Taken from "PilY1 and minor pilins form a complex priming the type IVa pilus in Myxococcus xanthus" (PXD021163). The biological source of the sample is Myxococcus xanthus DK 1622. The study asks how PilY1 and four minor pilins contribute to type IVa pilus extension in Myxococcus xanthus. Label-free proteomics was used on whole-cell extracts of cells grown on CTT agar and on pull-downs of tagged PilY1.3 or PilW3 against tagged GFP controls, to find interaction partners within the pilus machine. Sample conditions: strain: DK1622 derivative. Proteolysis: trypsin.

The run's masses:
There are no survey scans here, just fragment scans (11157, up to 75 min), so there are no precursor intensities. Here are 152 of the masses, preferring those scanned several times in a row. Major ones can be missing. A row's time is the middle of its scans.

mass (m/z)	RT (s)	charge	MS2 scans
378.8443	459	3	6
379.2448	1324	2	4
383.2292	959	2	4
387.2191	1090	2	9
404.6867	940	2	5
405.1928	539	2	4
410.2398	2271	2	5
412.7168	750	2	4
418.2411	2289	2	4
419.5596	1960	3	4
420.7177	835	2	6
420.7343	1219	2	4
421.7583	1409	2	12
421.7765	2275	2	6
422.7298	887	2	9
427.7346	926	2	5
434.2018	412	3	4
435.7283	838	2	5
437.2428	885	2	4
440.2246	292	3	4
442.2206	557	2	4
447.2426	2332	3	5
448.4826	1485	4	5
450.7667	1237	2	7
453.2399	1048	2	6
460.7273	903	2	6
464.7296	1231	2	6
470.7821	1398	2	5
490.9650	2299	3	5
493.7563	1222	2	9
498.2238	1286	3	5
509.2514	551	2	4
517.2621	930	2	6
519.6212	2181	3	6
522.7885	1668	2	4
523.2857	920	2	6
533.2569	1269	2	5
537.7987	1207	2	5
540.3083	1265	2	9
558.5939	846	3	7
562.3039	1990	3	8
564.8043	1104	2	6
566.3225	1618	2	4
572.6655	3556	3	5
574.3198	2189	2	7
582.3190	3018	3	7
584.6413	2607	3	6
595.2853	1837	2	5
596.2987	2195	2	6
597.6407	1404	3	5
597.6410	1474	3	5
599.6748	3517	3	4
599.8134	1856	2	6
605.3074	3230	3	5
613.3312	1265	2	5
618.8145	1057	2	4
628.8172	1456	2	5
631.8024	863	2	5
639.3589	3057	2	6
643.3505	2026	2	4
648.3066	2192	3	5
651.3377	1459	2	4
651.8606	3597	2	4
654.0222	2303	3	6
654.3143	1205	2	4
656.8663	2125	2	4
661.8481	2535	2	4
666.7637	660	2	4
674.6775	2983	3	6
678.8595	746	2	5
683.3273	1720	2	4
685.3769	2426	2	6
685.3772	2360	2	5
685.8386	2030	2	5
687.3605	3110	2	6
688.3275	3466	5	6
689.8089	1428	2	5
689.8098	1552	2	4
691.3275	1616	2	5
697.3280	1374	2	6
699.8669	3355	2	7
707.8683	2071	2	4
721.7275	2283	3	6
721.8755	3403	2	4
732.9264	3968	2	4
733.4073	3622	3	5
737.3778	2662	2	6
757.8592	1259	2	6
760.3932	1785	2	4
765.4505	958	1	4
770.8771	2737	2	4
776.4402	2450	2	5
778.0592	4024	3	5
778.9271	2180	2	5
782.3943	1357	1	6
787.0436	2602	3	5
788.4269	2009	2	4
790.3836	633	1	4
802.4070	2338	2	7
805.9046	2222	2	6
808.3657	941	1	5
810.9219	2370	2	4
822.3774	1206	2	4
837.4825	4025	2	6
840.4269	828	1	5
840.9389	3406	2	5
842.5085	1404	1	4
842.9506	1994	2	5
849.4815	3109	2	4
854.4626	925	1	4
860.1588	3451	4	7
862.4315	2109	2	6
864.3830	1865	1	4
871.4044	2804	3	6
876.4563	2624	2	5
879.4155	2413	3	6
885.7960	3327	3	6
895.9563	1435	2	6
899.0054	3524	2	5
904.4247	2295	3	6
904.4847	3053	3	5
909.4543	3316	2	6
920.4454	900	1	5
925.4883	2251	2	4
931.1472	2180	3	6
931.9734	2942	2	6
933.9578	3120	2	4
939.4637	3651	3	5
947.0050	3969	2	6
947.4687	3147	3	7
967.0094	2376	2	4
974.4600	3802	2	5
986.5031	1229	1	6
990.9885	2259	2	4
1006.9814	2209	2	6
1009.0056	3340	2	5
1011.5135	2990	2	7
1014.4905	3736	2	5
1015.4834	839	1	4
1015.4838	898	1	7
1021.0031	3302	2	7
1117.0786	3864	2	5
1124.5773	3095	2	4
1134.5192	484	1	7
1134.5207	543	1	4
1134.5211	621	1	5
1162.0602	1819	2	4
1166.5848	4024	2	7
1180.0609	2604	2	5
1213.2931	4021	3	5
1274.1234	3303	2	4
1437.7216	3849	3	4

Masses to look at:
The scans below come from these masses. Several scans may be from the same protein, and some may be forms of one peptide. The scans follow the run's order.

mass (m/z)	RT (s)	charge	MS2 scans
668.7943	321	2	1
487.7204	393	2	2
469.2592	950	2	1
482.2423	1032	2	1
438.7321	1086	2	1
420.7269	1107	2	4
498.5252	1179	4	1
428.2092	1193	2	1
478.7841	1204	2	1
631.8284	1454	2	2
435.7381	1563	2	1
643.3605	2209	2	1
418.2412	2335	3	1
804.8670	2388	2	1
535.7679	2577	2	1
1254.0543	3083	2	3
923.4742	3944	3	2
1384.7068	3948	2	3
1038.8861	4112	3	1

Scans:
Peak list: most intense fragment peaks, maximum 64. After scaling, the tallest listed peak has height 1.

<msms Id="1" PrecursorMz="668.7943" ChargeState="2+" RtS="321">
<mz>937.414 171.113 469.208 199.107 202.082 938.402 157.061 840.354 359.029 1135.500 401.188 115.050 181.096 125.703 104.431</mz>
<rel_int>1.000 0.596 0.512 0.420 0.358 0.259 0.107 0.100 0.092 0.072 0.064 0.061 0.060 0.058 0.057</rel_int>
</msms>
Possible sequences: {"SNPTPSDSSDTTK": "90%"}
Marked peaks: 840.35 is y8+ | 937.41 is y9+ | 469.21 is y9++ | 1135.50 is y11+ | 202.08 is b2+ | 171.11 is internal PT-CO | 181.10 is internal PT-H2O | 199.11 is internal PT

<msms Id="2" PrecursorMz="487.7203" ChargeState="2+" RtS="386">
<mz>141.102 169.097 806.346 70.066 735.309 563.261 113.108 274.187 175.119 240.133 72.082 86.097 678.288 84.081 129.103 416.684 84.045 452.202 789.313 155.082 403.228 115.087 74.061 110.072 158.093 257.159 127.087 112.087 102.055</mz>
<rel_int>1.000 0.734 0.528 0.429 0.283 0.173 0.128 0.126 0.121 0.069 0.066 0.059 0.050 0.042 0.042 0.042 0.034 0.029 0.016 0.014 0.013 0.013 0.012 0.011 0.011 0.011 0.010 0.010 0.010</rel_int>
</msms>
Possible sequences: {"APADADC(+57.02)VR": "99%"}
Marked peaks: 175.12 is y1+ | 274.19 is y2+ | 735.31 is y6+ | 806.35 is y7+ | 452.20 is y8++ | 169.10 is b2+ | 240.13 is b3+ | 158.09 is y1-NH3+ | 257.16 is y2-NH3+ | 789.31 is y7-NH3+ | 141.10 is a2+ | 70.07 is imm P | 72.08 is imm V | 112.09 is imm R-NH3

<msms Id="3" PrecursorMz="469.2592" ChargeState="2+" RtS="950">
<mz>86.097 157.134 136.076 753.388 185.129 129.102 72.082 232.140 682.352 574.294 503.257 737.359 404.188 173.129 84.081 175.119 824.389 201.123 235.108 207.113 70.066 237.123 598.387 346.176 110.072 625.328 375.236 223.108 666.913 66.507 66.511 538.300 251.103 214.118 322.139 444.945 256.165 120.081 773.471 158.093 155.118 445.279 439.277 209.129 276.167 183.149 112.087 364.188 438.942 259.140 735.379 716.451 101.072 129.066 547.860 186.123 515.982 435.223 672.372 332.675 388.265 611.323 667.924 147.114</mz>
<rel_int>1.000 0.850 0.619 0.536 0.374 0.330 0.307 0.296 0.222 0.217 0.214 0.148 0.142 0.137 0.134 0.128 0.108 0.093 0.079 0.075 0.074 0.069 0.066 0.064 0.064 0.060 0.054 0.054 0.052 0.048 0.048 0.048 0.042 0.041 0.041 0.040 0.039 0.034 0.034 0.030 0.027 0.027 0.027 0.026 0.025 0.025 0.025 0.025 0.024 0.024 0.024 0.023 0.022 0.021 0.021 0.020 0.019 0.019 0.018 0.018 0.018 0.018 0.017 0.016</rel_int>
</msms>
Possible sequences: {"ALAGSYVTR": "99%"}
Marked peaks: 175.12 is y1+ | 276.17 is y2+ | 375.24 is y3+ | 538.30 is y4+ | 625.33 is y5+ | 682.35 is y6+ | 753.39 is y7+ | 185.13 is b2+ | 256.17 is b3+ | 158.09 is y1-NH3+ | 259.14 is y2-NH3+ | 332.68 is y6-H2O++ | 735.38 is y7-H2O+ | 157.13 is a2+ | 101.07 is internal AG-CO | 129.07 is internal AG | 223.11 is internal SY-CO | 251.10 is internal SY | 72.08 is imm V | 86.10 is imm L/I | 112.09 is imm R-NH3 | 136.08 is imm Y
Probably mixed in: LSYAVGDGR, charge 2, m/z 469.24; its peaks: 201.12 is b2+ | 232.14 is y2+ | 364.19 is b3+ | 404.19 is y4+ | 435.22 is b4+ | 503.26 is y5+ | 574.29 is y6+ | 737.36 is y7+ | 824.39 is y8+

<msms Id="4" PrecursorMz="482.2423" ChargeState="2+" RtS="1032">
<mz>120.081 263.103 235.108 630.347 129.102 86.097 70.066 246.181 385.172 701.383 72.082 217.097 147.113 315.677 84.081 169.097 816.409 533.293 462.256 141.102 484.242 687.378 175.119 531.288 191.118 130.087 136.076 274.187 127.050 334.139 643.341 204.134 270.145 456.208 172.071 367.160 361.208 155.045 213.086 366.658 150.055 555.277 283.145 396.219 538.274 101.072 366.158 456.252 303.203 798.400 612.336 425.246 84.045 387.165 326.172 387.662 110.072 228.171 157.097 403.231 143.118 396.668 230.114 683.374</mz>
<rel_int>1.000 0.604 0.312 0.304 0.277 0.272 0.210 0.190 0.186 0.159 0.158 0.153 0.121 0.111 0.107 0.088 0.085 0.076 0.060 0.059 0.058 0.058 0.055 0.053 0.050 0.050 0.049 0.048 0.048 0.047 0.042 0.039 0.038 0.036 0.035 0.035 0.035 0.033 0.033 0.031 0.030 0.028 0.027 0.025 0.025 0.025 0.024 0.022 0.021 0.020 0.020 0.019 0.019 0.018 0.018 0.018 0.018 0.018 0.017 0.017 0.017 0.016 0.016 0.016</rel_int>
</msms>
Possible sequences: {"FDAPATDVK": "99%"}
Marked peaks: 147.11 is y1+ | 246.18 is y2+ | 361.21 is y3+ | 462.26 is y4+ | 533.29 is y5+ | 630.35 is y6+ | 315.68 is y6++ | 701.38 is y7+ | 816.41 is y8+ | 263.10 is b2+ | 334.14 is b3+ | 129.10 is y1-H2O+ | 130.09 is y1-NH3+ | 228.17 is y2-H2O+ | 612.34 is y6-H2O+ | 683.37 is y7-H2O+ | 798.40 is y8-H2O+ | 235.11 is a2+ | 141.10 is internal AP-CO | 169.10 is internal AP | 270.15 is internal PAT | 385.17 is internal PATD | 484.24 is internal PATDV | 70.07 is imm P | 72.08 is imm V | 84.08 is imm K-NH3 | 120.08 is imm F

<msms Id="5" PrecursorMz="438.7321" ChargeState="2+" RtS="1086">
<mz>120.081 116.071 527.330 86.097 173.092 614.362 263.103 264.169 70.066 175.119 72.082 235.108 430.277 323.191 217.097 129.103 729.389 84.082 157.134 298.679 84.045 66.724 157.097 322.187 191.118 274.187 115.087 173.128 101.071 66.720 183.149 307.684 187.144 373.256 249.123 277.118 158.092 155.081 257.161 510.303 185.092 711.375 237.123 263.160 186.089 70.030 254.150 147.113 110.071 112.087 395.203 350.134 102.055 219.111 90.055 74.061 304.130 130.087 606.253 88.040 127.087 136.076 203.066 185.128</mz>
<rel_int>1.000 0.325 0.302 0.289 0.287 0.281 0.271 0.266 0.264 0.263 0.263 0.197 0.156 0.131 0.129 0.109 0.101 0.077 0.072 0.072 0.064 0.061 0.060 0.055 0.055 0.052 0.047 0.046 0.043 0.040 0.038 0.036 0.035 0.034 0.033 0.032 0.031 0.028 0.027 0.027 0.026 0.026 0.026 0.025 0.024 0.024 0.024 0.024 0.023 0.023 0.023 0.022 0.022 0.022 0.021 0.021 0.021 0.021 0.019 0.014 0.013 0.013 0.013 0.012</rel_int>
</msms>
Possible sequences: {"FDSPGVVR": "99%"}
Marked peaks: 175.12 is y1+ | 274.19 is y2+ | 373.26 is y3+ | 430.28 is y4+ | 527.33 is y5+ | 264.17 is y5++ | 614.36 is y6+ | 307.68 is y6++ | 729.39 is y7+ | 263.10 is b2+ | 350.13 is b3+ | 158.09 is y1-NH3+ | 257.16 is y2-NH3+ | 510.30 is y5-NH3+ | 298.68 is y6-H2O++ | 711.38 is y7-H2O+ | 235.11 is a2+ | 127.09 is internal PG-CO | 129.10 is internal GV-CO | 155.08 is internal PG | 157.10 is internal GV | 185.09 is internal SP | 203.07 is internal DS | 254.15 is internal PGV | 70.07 is imm P | 72.08 is imm V | 88.04 is imm D | 112.09 is imm R-NH3 | 120.08 is imm F

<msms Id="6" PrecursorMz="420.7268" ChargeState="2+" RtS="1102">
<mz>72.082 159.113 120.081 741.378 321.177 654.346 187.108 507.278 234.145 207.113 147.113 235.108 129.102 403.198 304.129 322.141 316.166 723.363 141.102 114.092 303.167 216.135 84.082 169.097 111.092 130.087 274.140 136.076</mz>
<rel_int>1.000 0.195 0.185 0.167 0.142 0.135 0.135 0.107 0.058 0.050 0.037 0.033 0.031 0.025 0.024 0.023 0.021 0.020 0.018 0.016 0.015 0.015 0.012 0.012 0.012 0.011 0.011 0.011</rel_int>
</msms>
Possible sequences: {"VSFSVSSK": "99%"}
Marked peaks: 147.11 is y1+ | 234.15 is y2+ | 321.18 is y3+ | 507.28 is y5+ | 654.35 is y6+ | 741.38 is y7+ | 187.11 is b2+ | 129.10 is y1-H2O+ | 130.09 is y1-NH3+ | 216.14 is y2-H2O+ | 303.17 is y3-H2O+ | 723.36 is y7-H2O+ | 169.10 is b2-H2O+ | 316.17 is b3-H2O+ | 403.20 is b4-H2O+ | 159.11 is a2+ | 207.11 is internal SF-CO | 235.11 is internal SF | 274.14 is internal SVS | 304.13 is internal SFS-H2O | 322.14 is internal SFS | 72.08 is imm V | 84.08 is imm K-NH3 | 120.08 is imm F

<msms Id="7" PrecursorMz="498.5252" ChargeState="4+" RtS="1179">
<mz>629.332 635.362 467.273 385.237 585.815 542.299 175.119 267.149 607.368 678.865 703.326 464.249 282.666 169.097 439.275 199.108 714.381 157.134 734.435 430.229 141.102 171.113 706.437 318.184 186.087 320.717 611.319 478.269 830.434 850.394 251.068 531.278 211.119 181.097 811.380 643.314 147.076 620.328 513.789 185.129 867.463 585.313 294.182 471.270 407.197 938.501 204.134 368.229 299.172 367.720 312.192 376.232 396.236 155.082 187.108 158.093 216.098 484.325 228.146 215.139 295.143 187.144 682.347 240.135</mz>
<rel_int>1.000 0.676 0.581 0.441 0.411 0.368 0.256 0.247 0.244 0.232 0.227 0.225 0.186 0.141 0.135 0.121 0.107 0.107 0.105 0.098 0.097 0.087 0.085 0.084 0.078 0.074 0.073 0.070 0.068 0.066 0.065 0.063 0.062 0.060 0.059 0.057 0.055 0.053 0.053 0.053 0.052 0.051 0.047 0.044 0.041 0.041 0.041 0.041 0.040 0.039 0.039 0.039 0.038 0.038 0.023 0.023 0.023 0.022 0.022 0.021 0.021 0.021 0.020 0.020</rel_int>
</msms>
Possible sequences: {"ARPAAPAVSSGAADERVPLR": "99%"}
Marked peaks: 175.12 is y1+ | 484.33 is y4+ | 320.72 is y5++ | 385.24 is y6++ | 478.27 is y8++ | 513.79 is y9++ | 542.30 is y10++ | 585.82 is y11++ | 629.33 is y12++ | 678.87 is y13++ | 714.38 is y14++ | 228.15 is b2+ | 396.24 is b4+ | 467.27 is b5+ | 282.67 is b6++ | 635.36 is b7+ | 318.18 is b7++ | 734.44 is b8+ | 367.72 is b8++ | 158.09 is y1-NH3+ | 368.23 is y3-NH3+ | 376.23 is y6-H2O++ | 867.46 is y7-NH3+ | 938.50 is y8-NH3+ | 620.33 is y12-H2O++ | 211.12 is b2-NH3+ | 439.28 is a5+ | 607.37 is a7+ | 706.44 is a8+ | 141.10 is internal PA-CO | 169.10 is internal PA | 171.11 is internal AV | 187.11 is internal VS | 216.10 is internal SGA | 240.14 is internal PAA

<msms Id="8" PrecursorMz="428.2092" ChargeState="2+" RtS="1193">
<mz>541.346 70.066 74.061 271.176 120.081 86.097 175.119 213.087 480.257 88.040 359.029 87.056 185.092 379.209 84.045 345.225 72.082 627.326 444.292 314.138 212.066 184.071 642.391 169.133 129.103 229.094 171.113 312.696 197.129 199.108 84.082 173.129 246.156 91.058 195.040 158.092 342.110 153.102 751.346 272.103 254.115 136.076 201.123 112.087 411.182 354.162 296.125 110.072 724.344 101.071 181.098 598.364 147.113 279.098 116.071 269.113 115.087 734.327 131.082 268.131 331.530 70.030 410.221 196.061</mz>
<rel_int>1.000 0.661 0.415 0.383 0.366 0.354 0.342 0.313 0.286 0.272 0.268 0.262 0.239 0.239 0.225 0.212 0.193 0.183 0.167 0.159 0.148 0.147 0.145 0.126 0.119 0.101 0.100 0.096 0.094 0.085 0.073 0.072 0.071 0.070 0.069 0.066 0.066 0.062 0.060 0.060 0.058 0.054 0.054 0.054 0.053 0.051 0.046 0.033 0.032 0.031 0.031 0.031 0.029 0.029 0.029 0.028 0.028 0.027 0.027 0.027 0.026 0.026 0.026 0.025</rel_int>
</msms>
Possible sequences: {"NNFTGFR": "95%"}
Marked peaks: 175.12 is y1+ | 379.21 is y3+ | 480.26 is y4+ | 627.33 is y5+ | 229.09 is b2+ | 158.09 is y1-NH3+ | 724.34 is y6-NH3+ | 212.07 is b2-NH3+ | 87.06 is a1+ | 74.06 is imm T | 112.09 is imm R-NH3 | 120.08 is imm F

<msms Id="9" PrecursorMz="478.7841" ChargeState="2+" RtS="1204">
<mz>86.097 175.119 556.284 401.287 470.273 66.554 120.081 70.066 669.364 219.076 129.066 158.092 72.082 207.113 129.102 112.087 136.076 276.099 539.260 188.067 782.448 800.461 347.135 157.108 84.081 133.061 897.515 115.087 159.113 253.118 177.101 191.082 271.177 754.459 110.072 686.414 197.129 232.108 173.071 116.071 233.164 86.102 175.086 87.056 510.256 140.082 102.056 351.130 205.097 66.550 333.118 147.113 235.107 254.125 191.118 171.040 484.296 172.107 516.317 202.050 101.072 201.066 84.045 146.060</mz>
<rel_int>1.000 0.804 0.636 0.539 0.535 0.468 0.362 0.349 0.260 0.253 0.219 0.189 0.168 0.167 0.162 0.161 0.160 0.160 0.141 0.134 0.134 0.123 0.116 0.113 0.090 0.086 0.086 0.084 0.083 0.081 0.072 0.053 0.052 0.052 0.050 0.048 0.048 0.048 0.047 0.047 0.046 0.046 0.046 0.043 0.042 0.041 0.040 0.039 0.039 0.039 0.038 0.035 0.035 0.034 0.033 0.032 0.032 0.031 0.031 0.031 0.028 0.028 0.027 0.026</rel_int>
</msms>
Possible sequences: {"RNAVDLLR": "99%"}
Marked peaks: 175.12 is y1+ | 401.29 is y3+ | 516.32 is y4+ | 686.41 is y6+ | 800.46 is y7+ | 556.28 is b5+ | 669.36 is b6+ | 782.45 is b7+ | 157.11 is y1-H2O+ | 158.09 is y1-NH3+ | 271.18 is y2-NH3+ | 254.13 is b2-NH3+ | 539.26 is b5-NH3+ | 754.46 is a7+ | 470.27 is precursor-NH3++ | 72.08 is imm V | 86.10 is imm L/I | 87.06 is imm N | 112.09 is imm R-NH3

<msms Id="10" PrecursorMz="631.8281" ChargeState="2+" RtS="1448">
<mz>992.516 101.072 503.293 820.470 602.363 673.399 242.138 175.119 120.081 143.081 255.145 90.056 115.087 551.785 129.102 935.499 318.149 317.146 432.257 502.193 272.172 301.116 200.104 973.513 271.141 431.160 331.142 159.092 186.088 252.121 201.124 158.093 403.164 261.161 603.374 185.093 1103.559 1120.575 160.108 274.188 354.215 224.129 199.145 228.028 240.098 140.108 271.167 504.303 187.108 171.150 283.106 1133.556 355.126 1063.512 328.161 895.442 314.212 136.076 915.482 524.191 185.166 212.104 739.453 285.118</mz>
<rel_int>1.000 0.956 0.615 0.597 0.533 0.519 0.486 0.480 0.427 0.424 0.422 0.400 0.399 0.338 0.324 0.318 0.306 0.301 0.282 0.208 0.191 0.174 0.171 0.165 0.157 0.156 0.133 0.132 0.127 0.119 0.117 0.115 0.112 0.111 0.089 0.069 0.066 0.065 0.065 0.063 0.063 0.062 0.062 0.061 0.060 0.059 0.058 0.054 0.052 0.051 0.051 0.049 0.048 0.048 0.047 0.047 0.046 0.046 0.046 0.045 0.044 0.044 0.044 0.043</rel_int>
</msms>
Possible sequences: {"AAQGDFAVAGTVR": "99%"}
Marked peaks: 175.12 is y1+ | 274.19 is y2+ | 432.26 is y4+ | 503.29 is y5+ | 602.36 is y6+ | 673.40 is y7+ | 820.47 is y8+ | 935.50 is y9+ | 992.52 is y10+ | 1120.58 is y11+ | 143.08 is b2+ | 271.14 is b3+ | 328.16 is b4+ | 158.09 is y1-NH3+ | 551.79 is y11-H2O++ | 115.09 is a2+ | 186.09 is internal QG | 200.10 is internal AQ | 201.12 is internal TV | 301.12 is internal QGD | 101.07 is imm Q | 120.08 is imm F

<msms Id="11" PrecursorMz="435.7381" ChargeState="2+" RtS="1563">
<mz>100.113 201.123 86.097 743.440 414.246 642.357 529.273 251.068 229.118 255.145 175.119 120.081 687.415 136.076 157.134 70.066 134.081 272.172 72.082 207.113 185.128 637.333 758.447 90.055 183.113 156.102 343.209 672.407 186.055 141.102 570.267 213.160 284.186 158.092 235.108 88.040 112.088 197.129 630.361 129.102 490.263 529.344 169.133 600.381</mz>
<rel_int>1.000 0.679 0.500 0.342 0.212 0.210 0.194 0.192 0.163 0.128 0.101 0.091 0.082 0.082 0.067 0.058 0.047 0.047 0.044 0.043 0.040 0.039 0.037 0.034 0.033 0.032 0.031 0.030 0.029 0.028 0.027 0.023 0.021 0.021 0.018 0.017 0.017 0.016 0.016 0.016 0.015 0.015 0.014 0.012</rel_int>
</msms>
Possible sequences: {"DILDAAPR": "99%"}
Marked peaks: 175.12 is y1+ | 272.17 is y2+ | 343.21 is y3+ | 414.25 is y4+ | 529.27 is y5+ | 642.36 is y6+ | 229.12 is b2+ | 158.09 is y1-NH3+ | 255.15 is y2-NH3+ | 88.04 is a1+ | 201.12 is a2+ | 70.07 is imm P | 86.10 is imm L/I | 112.09 is imm R-NH3

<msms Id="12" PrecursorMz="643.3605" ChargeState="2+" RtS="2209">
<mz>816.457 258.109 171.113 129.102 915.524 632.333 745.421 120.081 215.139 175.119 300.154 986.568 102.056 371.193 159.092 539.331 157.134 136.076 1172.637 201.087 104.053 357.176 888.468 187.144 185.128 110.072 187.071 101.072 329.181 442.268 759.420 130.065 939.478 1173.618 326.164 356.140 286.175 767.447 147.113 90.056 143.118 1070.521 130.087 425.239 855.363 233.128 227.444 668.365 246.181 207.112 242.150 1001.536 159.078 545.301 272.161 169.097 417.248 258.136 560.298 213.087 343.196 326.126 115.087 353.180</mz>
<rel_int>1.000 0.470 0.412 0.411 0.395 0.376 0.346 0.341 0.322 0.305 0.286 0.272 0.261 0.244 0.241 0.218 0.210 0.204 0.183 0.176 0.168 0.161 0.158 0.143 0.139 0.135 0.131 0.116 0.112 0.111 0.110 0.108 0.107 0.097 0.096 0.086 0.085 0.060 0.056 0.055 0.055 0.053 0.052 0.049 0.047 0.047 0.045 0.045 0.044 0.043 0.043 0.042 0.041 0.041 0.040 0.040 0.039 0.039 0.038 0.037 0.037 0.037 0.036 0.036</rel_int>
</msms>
Possible sequences: {"IGEAVALSQLER": "99%"}
Marked peaks: 175.12 is y1+ | 417.25 is y3+ | 545.30 is y4+ | 632.33 is y5+ | 745.42 is y6+ | 816.46 is y7+ | 915.52 is y8+ | 986.57 is y9+ | 1172.64 is y11+ | 171.11 is b2+ | 300.15 is b3+ | 371.19 is b4+ | 353.18 is b4-H2O+ | 143.12 is a2+ | 272.16 is a3+ | 343.20 is a4+ | 157.13 is internal AL-CO | 159.08 is internal GE-CO | 185.13 is internal AL | 187.07 is internal GE | 201.09 is internal EA | 242.15 is internal QL | 258.11 is internal GEA | 329.18 is internal LSQ | 357.18 is internal GEAV | 442.27 is internal LSQL | 101.07 is imm Q | 102.06 is imm E

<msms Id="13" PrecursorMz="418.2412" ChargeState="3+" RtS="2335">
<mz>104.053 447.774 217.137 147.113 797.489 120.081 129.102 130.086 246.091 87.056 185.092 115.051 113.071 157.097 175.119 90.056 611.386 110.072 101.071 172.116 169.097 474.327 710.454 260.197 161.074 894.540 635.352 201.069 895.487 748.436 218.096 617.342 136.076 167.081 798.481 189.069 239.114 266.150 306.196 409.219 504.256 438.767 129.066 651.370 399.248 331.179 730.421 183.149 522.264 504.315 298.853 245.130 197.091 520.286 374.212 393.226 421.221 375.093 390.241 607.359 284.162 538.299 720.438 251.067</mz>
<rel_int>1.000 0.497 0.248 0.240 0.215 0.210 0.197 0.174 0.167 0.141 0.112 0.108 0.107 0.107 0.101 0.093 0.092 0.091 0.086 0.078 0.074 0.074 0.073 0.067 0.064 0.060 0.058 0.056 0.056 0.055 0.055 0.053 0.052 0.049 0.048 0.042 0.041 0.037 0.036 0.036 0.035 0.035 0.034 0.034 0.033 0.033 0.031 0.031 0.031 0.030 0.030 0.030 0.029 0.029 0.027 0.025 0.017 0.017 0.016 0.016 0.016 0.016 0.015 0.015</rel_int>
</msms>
Possible sequences: {"GGMLPSVHTLLK": "99%"}
Marked peaks: 147.11 is y1+ | 260.20 is y2+ | 474.33 is y4+ | 611.39 is y5+ | 306.20 is y5++ | 710.45 is y6+ | 797.49 is y7+ | 399.25 is y7++ | 894.54 is y8+ | 447.77 is y8++ | 504.32 is y9++ | 115.05 is b2+ | 246.09 is b3+ | 129.10 is y1-H2O+ | 130.09 is y1-NH3+ | 390.24 is y7-H2O++ | 438.77 is y8-H2O++ | 87.06 is a2+ | 218.10 is a3+ | 157.10 is internal PS-CO | 161.07 is internal GM-CO | 167.08 is internal PS-H2O | 185.09 is internal PS | 189.07 is internal GM | 217.14 is internal ML-CO | 239.11 is internal HT | 245.13 is internal ML | 266.15 is internal PSV-H2O | 284.16 is internal PSV | 421.22 is internal PSVH | 522.26 is internal PSVHT | 635.35 is internal PSVHTL | 104.05 is imm M | 110.07 is imm H

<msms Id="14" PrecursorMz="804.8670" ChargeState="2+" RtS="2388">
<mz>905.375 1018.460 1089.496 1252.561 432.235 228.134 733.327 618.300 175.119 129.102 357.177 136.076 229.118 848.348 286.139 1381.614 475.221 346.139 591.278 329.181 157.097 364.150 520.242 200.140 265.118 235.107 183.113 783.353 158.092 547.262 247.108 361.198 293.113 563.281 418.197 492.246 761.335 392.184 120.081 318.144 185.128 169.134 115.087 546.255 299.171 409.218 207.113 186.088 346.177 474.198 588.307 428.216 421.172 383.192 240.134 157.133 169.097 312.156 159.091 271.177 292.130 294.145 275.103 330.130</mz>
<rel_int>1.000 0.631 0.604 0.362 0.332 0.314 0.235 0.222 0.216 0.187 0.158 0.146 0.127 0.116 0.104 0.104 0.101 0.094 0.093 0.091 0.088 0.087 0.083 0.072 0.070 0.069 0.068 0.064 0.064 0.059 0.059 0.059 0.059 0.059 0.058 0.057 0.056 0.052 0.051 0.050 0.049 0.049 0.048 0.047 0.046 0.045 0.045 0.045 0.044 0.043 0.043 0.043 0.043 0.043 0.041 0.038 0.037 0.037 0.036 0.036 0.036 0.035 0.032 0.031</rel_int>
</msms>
Possible sequences: {"AGVEYALGDDADAWR": "99%"}
Marked peaks: 175.12 is y1+ | 361.20 is y2+ | 432.24 is y3+ | 547.26 is y4+ | 618.30 is y5+ | 733.33 is y6+ | 848.35 is y7+ | 905.38 is y8+ | 1018.46 is y9+ | 1089.50 is y10+ | 1252.56 is y11+ | 1381.61 is y12+ | 228.13 is b3+ | 357.18 is b4+ | 520.24 is b5+ | 591.28 is b6+ | 158.09 is y1-NH3+ | 200.14 is a3+ | 329.18 is a4+ | 492.25 is a5+ | 563.28 is a6+ | 129.10 is internal GV-CO | 157.10 is internal GV | 157.13 is internal AL-CO | 185.13 is internal AL | 207.11 is internal YA-CO | 229.12 is internal VE | 235.11 is internal YA | 265.12 is internal EY-CO | 275.10 is internal EY-H2O | 286.14 is internal GVE | 293.11 is internal EY | 346.14 is internal EYA-H2O | 364.15 is internal EYA | 392.18 is internal VEY | 136.08 is imm Y | 159.09 is imm W

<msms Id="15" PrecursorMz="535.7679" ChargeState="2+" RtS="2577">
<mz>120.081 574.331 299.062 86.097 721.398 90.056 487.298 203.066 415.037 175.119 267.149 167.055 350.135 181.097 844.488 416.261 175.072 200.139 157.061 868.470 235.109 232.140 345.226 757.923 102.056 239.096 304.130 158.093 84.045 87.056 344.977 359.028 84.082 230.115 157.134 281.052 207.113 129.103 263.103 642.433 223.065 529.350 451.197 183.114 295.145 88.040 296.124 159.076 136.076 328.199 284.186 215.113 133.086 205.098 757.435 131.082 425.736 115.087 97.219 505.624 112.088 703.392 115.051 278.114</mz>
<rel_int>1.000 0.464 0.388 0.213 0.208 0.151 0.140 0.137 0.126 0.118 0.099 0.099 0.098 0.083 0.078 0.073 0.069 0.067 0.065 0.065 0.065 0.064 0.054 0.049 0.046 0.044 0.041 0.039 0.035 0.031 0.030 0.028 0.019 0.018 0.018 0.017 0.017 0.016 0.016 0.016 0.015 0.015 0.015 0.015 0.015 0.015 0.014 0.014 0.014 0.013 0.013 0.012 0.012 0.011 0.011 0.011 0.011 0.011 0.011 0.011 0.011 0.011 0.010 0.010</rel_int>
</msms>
Possible sequences: {"SDFFSAALGR": "99%"}
Marked peaks: 175.12 is y1+ | 232.14 is y2+ | 345.23 is y3+ | 416.26 is y4+ | 487.30 is y5+ | 574.33 is y6+ | 721.40 is y7+ | 868.47 is y8+ | 203.07 is b2+ | 350.14 is b3+ | 158.09 is y1-NH3+ | 215.11 is y2-NH3+ | 328.20 is y3-NH3+ | 703.39 is y7-H2O+ | 425.74 is y8-H2O++ | 175.07 is a2+ | 131.08 is internal SA-CO | 159.08 is internal SA | 207.11 is internal FS-CO | 230.12 is internal SAA | 235.11 is internal FS | 263.10 is internal DF | 267.15 is internal FF-CO | 295.15 is internal FF | 86.10 is imm L/I | 88.04 is imm D | 112.09 is imm R-NH3 | 120.08 is imm F

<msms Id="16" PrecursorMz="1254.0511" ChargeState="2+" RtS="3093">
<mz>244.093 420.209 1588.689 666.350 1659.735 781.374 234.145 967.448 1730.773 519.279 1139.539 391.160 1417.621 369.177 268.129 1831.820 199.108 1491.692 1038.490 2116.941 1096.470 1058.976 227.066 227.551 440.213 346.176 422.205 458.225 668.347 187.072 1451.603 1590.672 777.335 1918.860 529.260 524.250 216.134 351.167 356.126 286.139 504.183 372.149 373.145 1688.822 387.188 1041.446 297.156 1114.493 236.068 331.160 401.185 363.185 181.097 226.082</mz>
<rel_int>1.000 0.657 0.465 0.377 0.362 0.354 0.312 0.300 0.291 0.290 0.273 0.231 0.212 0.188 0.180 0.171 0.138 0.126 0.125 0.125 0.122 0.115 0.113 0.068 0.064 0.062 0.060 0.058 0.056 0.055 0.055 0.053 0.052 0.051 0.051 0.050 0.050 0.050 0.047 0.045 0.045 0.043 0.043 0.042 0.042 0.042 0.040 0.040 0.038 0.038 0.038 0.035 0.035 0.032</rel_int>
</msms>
Possible sequences: {"DQFPTSTAAGNYDTAWDFVGESK": "99%"}
Marked peaks: 234.15 is y2+ | 363.19 is y3+ | 420.21 is y4+ | 519.28 is y5+ | 666.35 is y6+ | 781.37 is y7+ | 967.45 is y8+ | 1038.49 is y9+ | 1139.54 is y10+ | 1417.62 is y12+ | 1588.69 is y14+ | 1659.74 is y15+ | 1730.77 is y16+ | 1831.82 is y17+ | 1918.86 is y18+ | 2116.94 is y20+ | 1058.98 is y20++ | 244.09 is b2+ | 391.16 is b3+ | 777.34 is b7+ | 216.13 is y2-H2O+ | 226.08 is b2-H2O+ | 227.07 is b2-NH3+ | 373.15 is b3-H2O+ | 1451.60 is b14-H2O+ | 181.10 is internal PT-H2O | 187.07 is internal GE | 199.11 is internal PT | 268.13 is internal PTS-H2O | 286.14 is internal PTS | 331.16 is internal STAA | 346.18 is internal FPT | 387.19 is internal PTST | 458.23 is internal PTSTA | 529.26 is internal PTSTAA

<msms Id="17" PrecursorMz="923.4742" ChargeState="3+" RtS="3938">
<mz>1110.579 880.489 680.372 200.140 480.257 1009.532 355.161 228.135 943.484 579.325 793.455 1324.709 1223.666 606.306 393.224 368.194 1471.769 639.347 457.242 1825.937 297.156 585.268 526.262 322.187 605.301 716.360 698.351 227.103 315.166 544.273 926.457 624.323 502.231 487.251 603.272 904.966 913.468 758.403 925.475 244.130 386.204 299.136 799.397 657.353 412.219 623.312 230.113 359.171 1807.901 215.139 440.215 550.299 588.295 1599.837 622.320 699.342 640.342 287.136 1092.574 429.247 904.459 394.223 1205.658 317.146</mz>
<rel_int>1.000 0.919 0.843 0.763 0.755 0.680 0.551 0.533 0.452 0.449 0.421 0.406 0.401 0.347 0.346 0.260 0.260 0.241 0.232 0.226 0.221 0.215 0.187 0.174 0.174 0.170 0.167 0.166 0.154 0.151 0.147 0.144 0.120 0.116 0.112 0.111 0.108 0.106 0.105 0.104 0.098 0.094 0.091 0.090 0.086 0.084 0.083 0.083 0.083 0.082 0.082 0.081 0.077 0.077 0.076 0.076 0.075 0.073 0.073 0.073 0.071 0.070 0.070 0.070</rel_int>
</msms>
Possible sequences: {"NISAASITNAPEQFTLTESLTVSAFR": "99%"}
Marked peaks: 322.19 is y2+ | 393.22 is y3+ | 480.26 is y4+ | 579.33 is y5+ | 680.37 is y6+ | 793.46 is y7+ | 880.49 is y8+ | 1009.53 is y9+ | 1110.58 is y10+ | 1223.67 is y11+ | 1324.71 is y12+ | 1471.77 is y13+ | 1599.84 is y14+ | 1825.94 is y16+ | 913.47 is y16++ | 228.14 is b2+ | 315.17 is b3+ | 386.20 is b4+ | 457.24 is b5+ | 544.27 is b6+ | 657.35 is b7+ | 758.40 is b8+ | 943.48 is b10+ | 1092.57 is y10-H2O+ | 1205.66 is y11-H2O+ | 904.46 is y16-H2O++ | 297.16 is b3-H2O+ | 368.19 is b4-H2O+ | 440.22 is b5-NH3+ | 526.26 is b6-H2O+ | 639.35 is b7-H2O+ | 925.48 is b10-H2O+ | 926.46 is b10-NH3+ | 200.14 is a2+ | 429.25 is a5+ | 215.14 is internal IT | 227.10 is internal PE | 230.11 is internal SAA | 287.14 is internal TNA | 317.15 is internal SAAS | 355.16 is internal PEQ | 502.23 is internal PEQF | 716.36 is internal PEQFTL | 904.97 is y16-H2O++ M+1

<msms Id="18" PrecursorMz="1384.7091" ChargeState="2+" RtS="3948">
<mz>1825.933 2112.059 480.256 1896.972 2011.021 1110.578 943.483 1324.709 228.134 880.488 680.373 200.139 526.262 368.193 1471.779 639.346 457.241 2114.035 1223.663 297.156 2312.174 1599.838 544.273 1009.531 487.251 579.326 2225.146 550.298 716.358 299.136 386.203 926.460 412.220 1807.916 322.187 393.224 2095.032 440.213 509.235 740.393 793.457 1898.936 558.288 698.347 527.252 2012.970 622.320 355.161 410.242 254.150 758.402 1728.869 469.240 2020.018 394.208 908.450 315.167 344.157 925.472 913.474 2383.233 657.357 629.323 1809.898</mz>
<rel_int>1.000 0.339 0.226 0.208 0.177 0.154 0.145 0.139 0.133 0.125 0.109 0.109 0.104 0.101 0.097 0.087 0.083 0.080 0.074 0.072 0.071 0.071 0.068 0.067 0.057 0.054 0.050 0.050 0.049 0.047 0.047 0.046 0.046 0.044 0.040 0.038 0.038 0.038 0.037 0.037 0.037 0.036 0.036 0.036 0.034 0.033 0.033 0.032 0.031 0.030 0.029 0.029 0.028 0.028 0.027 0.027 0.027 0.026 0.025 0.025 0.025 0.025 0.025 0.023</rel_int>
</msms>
Same neutral mass as scan 17, in a different charge state and at about the same time. The peaks in common include scan 17's y9+, y10+, y11+, y12+, y13+, y14+, y16+ and y16++.
Possible sequences: {"NISAASITNAPEQFTLTESLTVSAFR": "99%"}
Marked peaks: 322.19 is y2+ | 393.22 is y3+ | 480.26 is y4+ | 579.33 is y5+ | 680.37 is y6+ | 793.46 is y7+ | 880.49 is y8+ | 1009.53 is y9+ | 1110.58 is y10+ | 1223.66 is y11+ | 1324.71 is y12+ | 1471.78 is y13+ | 1599.84 is y14+ | 1728.87 is y15+ | 1825.93 is y16+ | 913.47 is y16++ | 1896.97 is y17+ | 2011.02 is y18+ | 2112.06 is y19+ | 2225.15 is y20+ | 2312.17 is y21+ | 2383.23 is y22+ | 228.13 is b2+ | 315.17 is b3+ | 386.20 is b4+ | 457.24 is b5+ | 544.27 is b6+ | 657.36 is b7+ | 758.40 is b8+ | 943.48 is b10+ | 1807.92 is y16-H2O+ | 2095.03 is y19-NH3+ | 297.16 is b3-H2O+ | 368.19 is b4-H2O+ | 440.21 is b5-NH3+ | 526.26 is b6-H2O+ | 527.25 is b6-NH3+ | 639.35 is b7-H2O+ | 740.39 is b8-H2O+ | 925.47 is b10-H2O+ | 926.46 is b10-NH3+ | 200.14 is a2+ | 355.16 is internal PEQ | 716.36 is internal PEQFTL

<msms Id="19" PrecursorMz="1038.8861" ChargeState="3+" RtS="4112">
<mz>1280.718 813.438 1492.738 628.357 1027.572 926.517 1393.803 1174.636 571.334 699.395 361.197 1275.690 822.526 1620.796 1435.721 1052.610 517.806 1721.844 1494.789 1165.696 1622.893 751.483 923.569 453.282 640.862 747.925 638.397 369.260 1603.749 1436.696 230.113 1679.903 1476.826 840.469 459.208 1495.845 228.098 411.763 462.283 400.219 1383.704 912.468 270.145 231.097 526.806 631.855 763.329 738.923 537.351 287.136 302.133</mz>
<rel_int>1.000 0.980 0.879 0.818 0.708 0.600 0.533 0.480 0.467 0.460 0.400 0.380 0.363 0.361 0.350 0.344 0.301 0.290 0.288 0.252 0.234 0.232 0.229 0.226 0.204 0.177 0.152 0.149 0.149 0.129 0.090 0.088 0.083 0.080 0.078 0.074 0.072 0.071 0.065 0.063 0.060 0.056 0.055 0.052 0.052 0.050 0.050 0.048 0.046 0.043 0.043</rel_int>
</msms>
Possible sequences: {"LRVPATLATELDITQGC(+57.02)TFTLNAGPIWR": "99%"}
Marked peaks: 361.20 is y2+ | 571.33 is y4+ | 628.36 is y5+ | 699.40 is y6+ | 813.44 is y7+ | 926.52 is y8+ | 1027.57 is y9+ | 1174.64 is y10+ | 1275.69 is y11+ | 1435.72 is y12+ | 1492.74 is y13+ | 1620.80 is y14+ | 1721.84 is y15+ | 369.26 is b3+ | 537.35 is b5+ | 638.40 is b6+ | 751.48 is b7+ | 822.53 is b8+ | 411.76 is b8++ | 923.57 is b9+ | 462.28 is b9++ | 1052.61 is b10+ | 526.81 is b10++ | 1165.70 is b11+ | 1280.72 is b12+ | 640.86 is b12++ | 1393.80 is b13+ | 747.93 is b14++ | 1622.89 is b15+ | 840.47 is b16++ | 1603.75 is y14-NH3+ | 453.28 is b9-H2O++ | 517.81 is b10-H2O++ | 631.86 is b12-H2O++ | 1476.83 is b14-H2O+ | 738.92 is b14-H2O++ | 230.11 is internal TQ | 231.10 is internal TE | 270.15 is internal PAT | 287.14 is internal TQG | 302.13 is internal ATE | 400.22 is internal ITQG | 459.21 is internal TELD

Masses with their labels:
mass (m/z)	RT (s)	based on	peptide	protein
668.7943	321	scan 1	SNPTPSDSSDTTK	Lipoprotein (Q1DA26)
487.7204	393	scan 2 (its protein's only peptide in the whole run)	APADADC(+57.02)VR	Lipoprotein (Q1DA87) (rests on one peptide)
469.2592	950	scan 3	ALAGSYVTR	TonB-dependent receptor (Q1CVX9)
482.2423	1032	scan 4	FDAPATDVK	Lipoprotein (Q1DA26)
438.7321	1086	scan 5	FDSPGVVR	TonB-dependent receptor (Q1CVX9)
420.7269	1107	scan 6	VSFSVSSK	Lipoprotein (Q1CWB1)
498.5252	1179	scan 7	ARPAAPAVSSGAADERVPLR	Dihydrolipoamide acetyltransferase component of pyruvate dehydrogenase complex (Q1D4N1)
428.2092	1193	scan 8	NNFTGFR	TonB-dependent receptor (Q1CVX9)
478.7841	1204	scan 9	RNAVDLLR	TonB-dependent receptor (Q1CVX9)
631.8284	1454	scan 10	AAQGDFAVAGTVR	TonB-dependent receptor (Q1CVX9)
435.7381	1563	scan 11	DILDAAPR	TonB-dependent receptor (Q1CVX9)
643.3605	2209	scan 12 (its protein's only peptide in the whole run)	IGEAVALSQLER	Membrane protein (Q1D9C7) (rests on one peptide)
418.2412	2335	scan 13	GGMLPSVHTLLK	DNA-binding protein (Q1DFR3)
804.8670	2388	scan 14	AGVEYALGDDADAWR	TonB-dependent receptor (Q1CVX9)
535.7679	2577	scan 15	SDFFSAALGR	TonB-dependent receptor (Q1CVX9)
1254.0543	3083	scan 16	DQFPTSTAAGNYDTAWDFVGESK	Lipoprotein (Q1CWB1)
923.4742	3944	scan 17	NISAASITNAPEQFTLTESLTVSAFR	Lipoprotein (Q1CWB1)
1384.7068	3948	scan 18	NISAASITNAPEQFTLTESLTVSAFR	Lipoprotein (Q1CWB1)
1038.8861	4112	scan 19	LRVPATLATELDITQGC(+57.02)TFTLNAGPIWR	Lipoprotein (Q1CWB1)

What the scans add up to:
- Scans 1 and 4: 2 peptides of Lipoprotein (MXAN_2276, Q1DA26). These scans cover residues 27-39 and 61-69 of its 166 residues.
- Scans 3, 5, 8, 9, 10, 11, 14 and 15: 8 peptides of TonB-dependent receptor (MXAN_7331, Q1CVX9). These scans cover residues 171-186, 261-273, 348-364, 373-382, 421-427 and 560-574 of its 803 residues.
- Scans 6, 16, 17, 18 and 19: 4 peptides of Lipoprotein (MXAN_7199, Q1CWB1). These scans cover residues 188-195, 290-317, 360-385 and 511-533 of its 649 residues.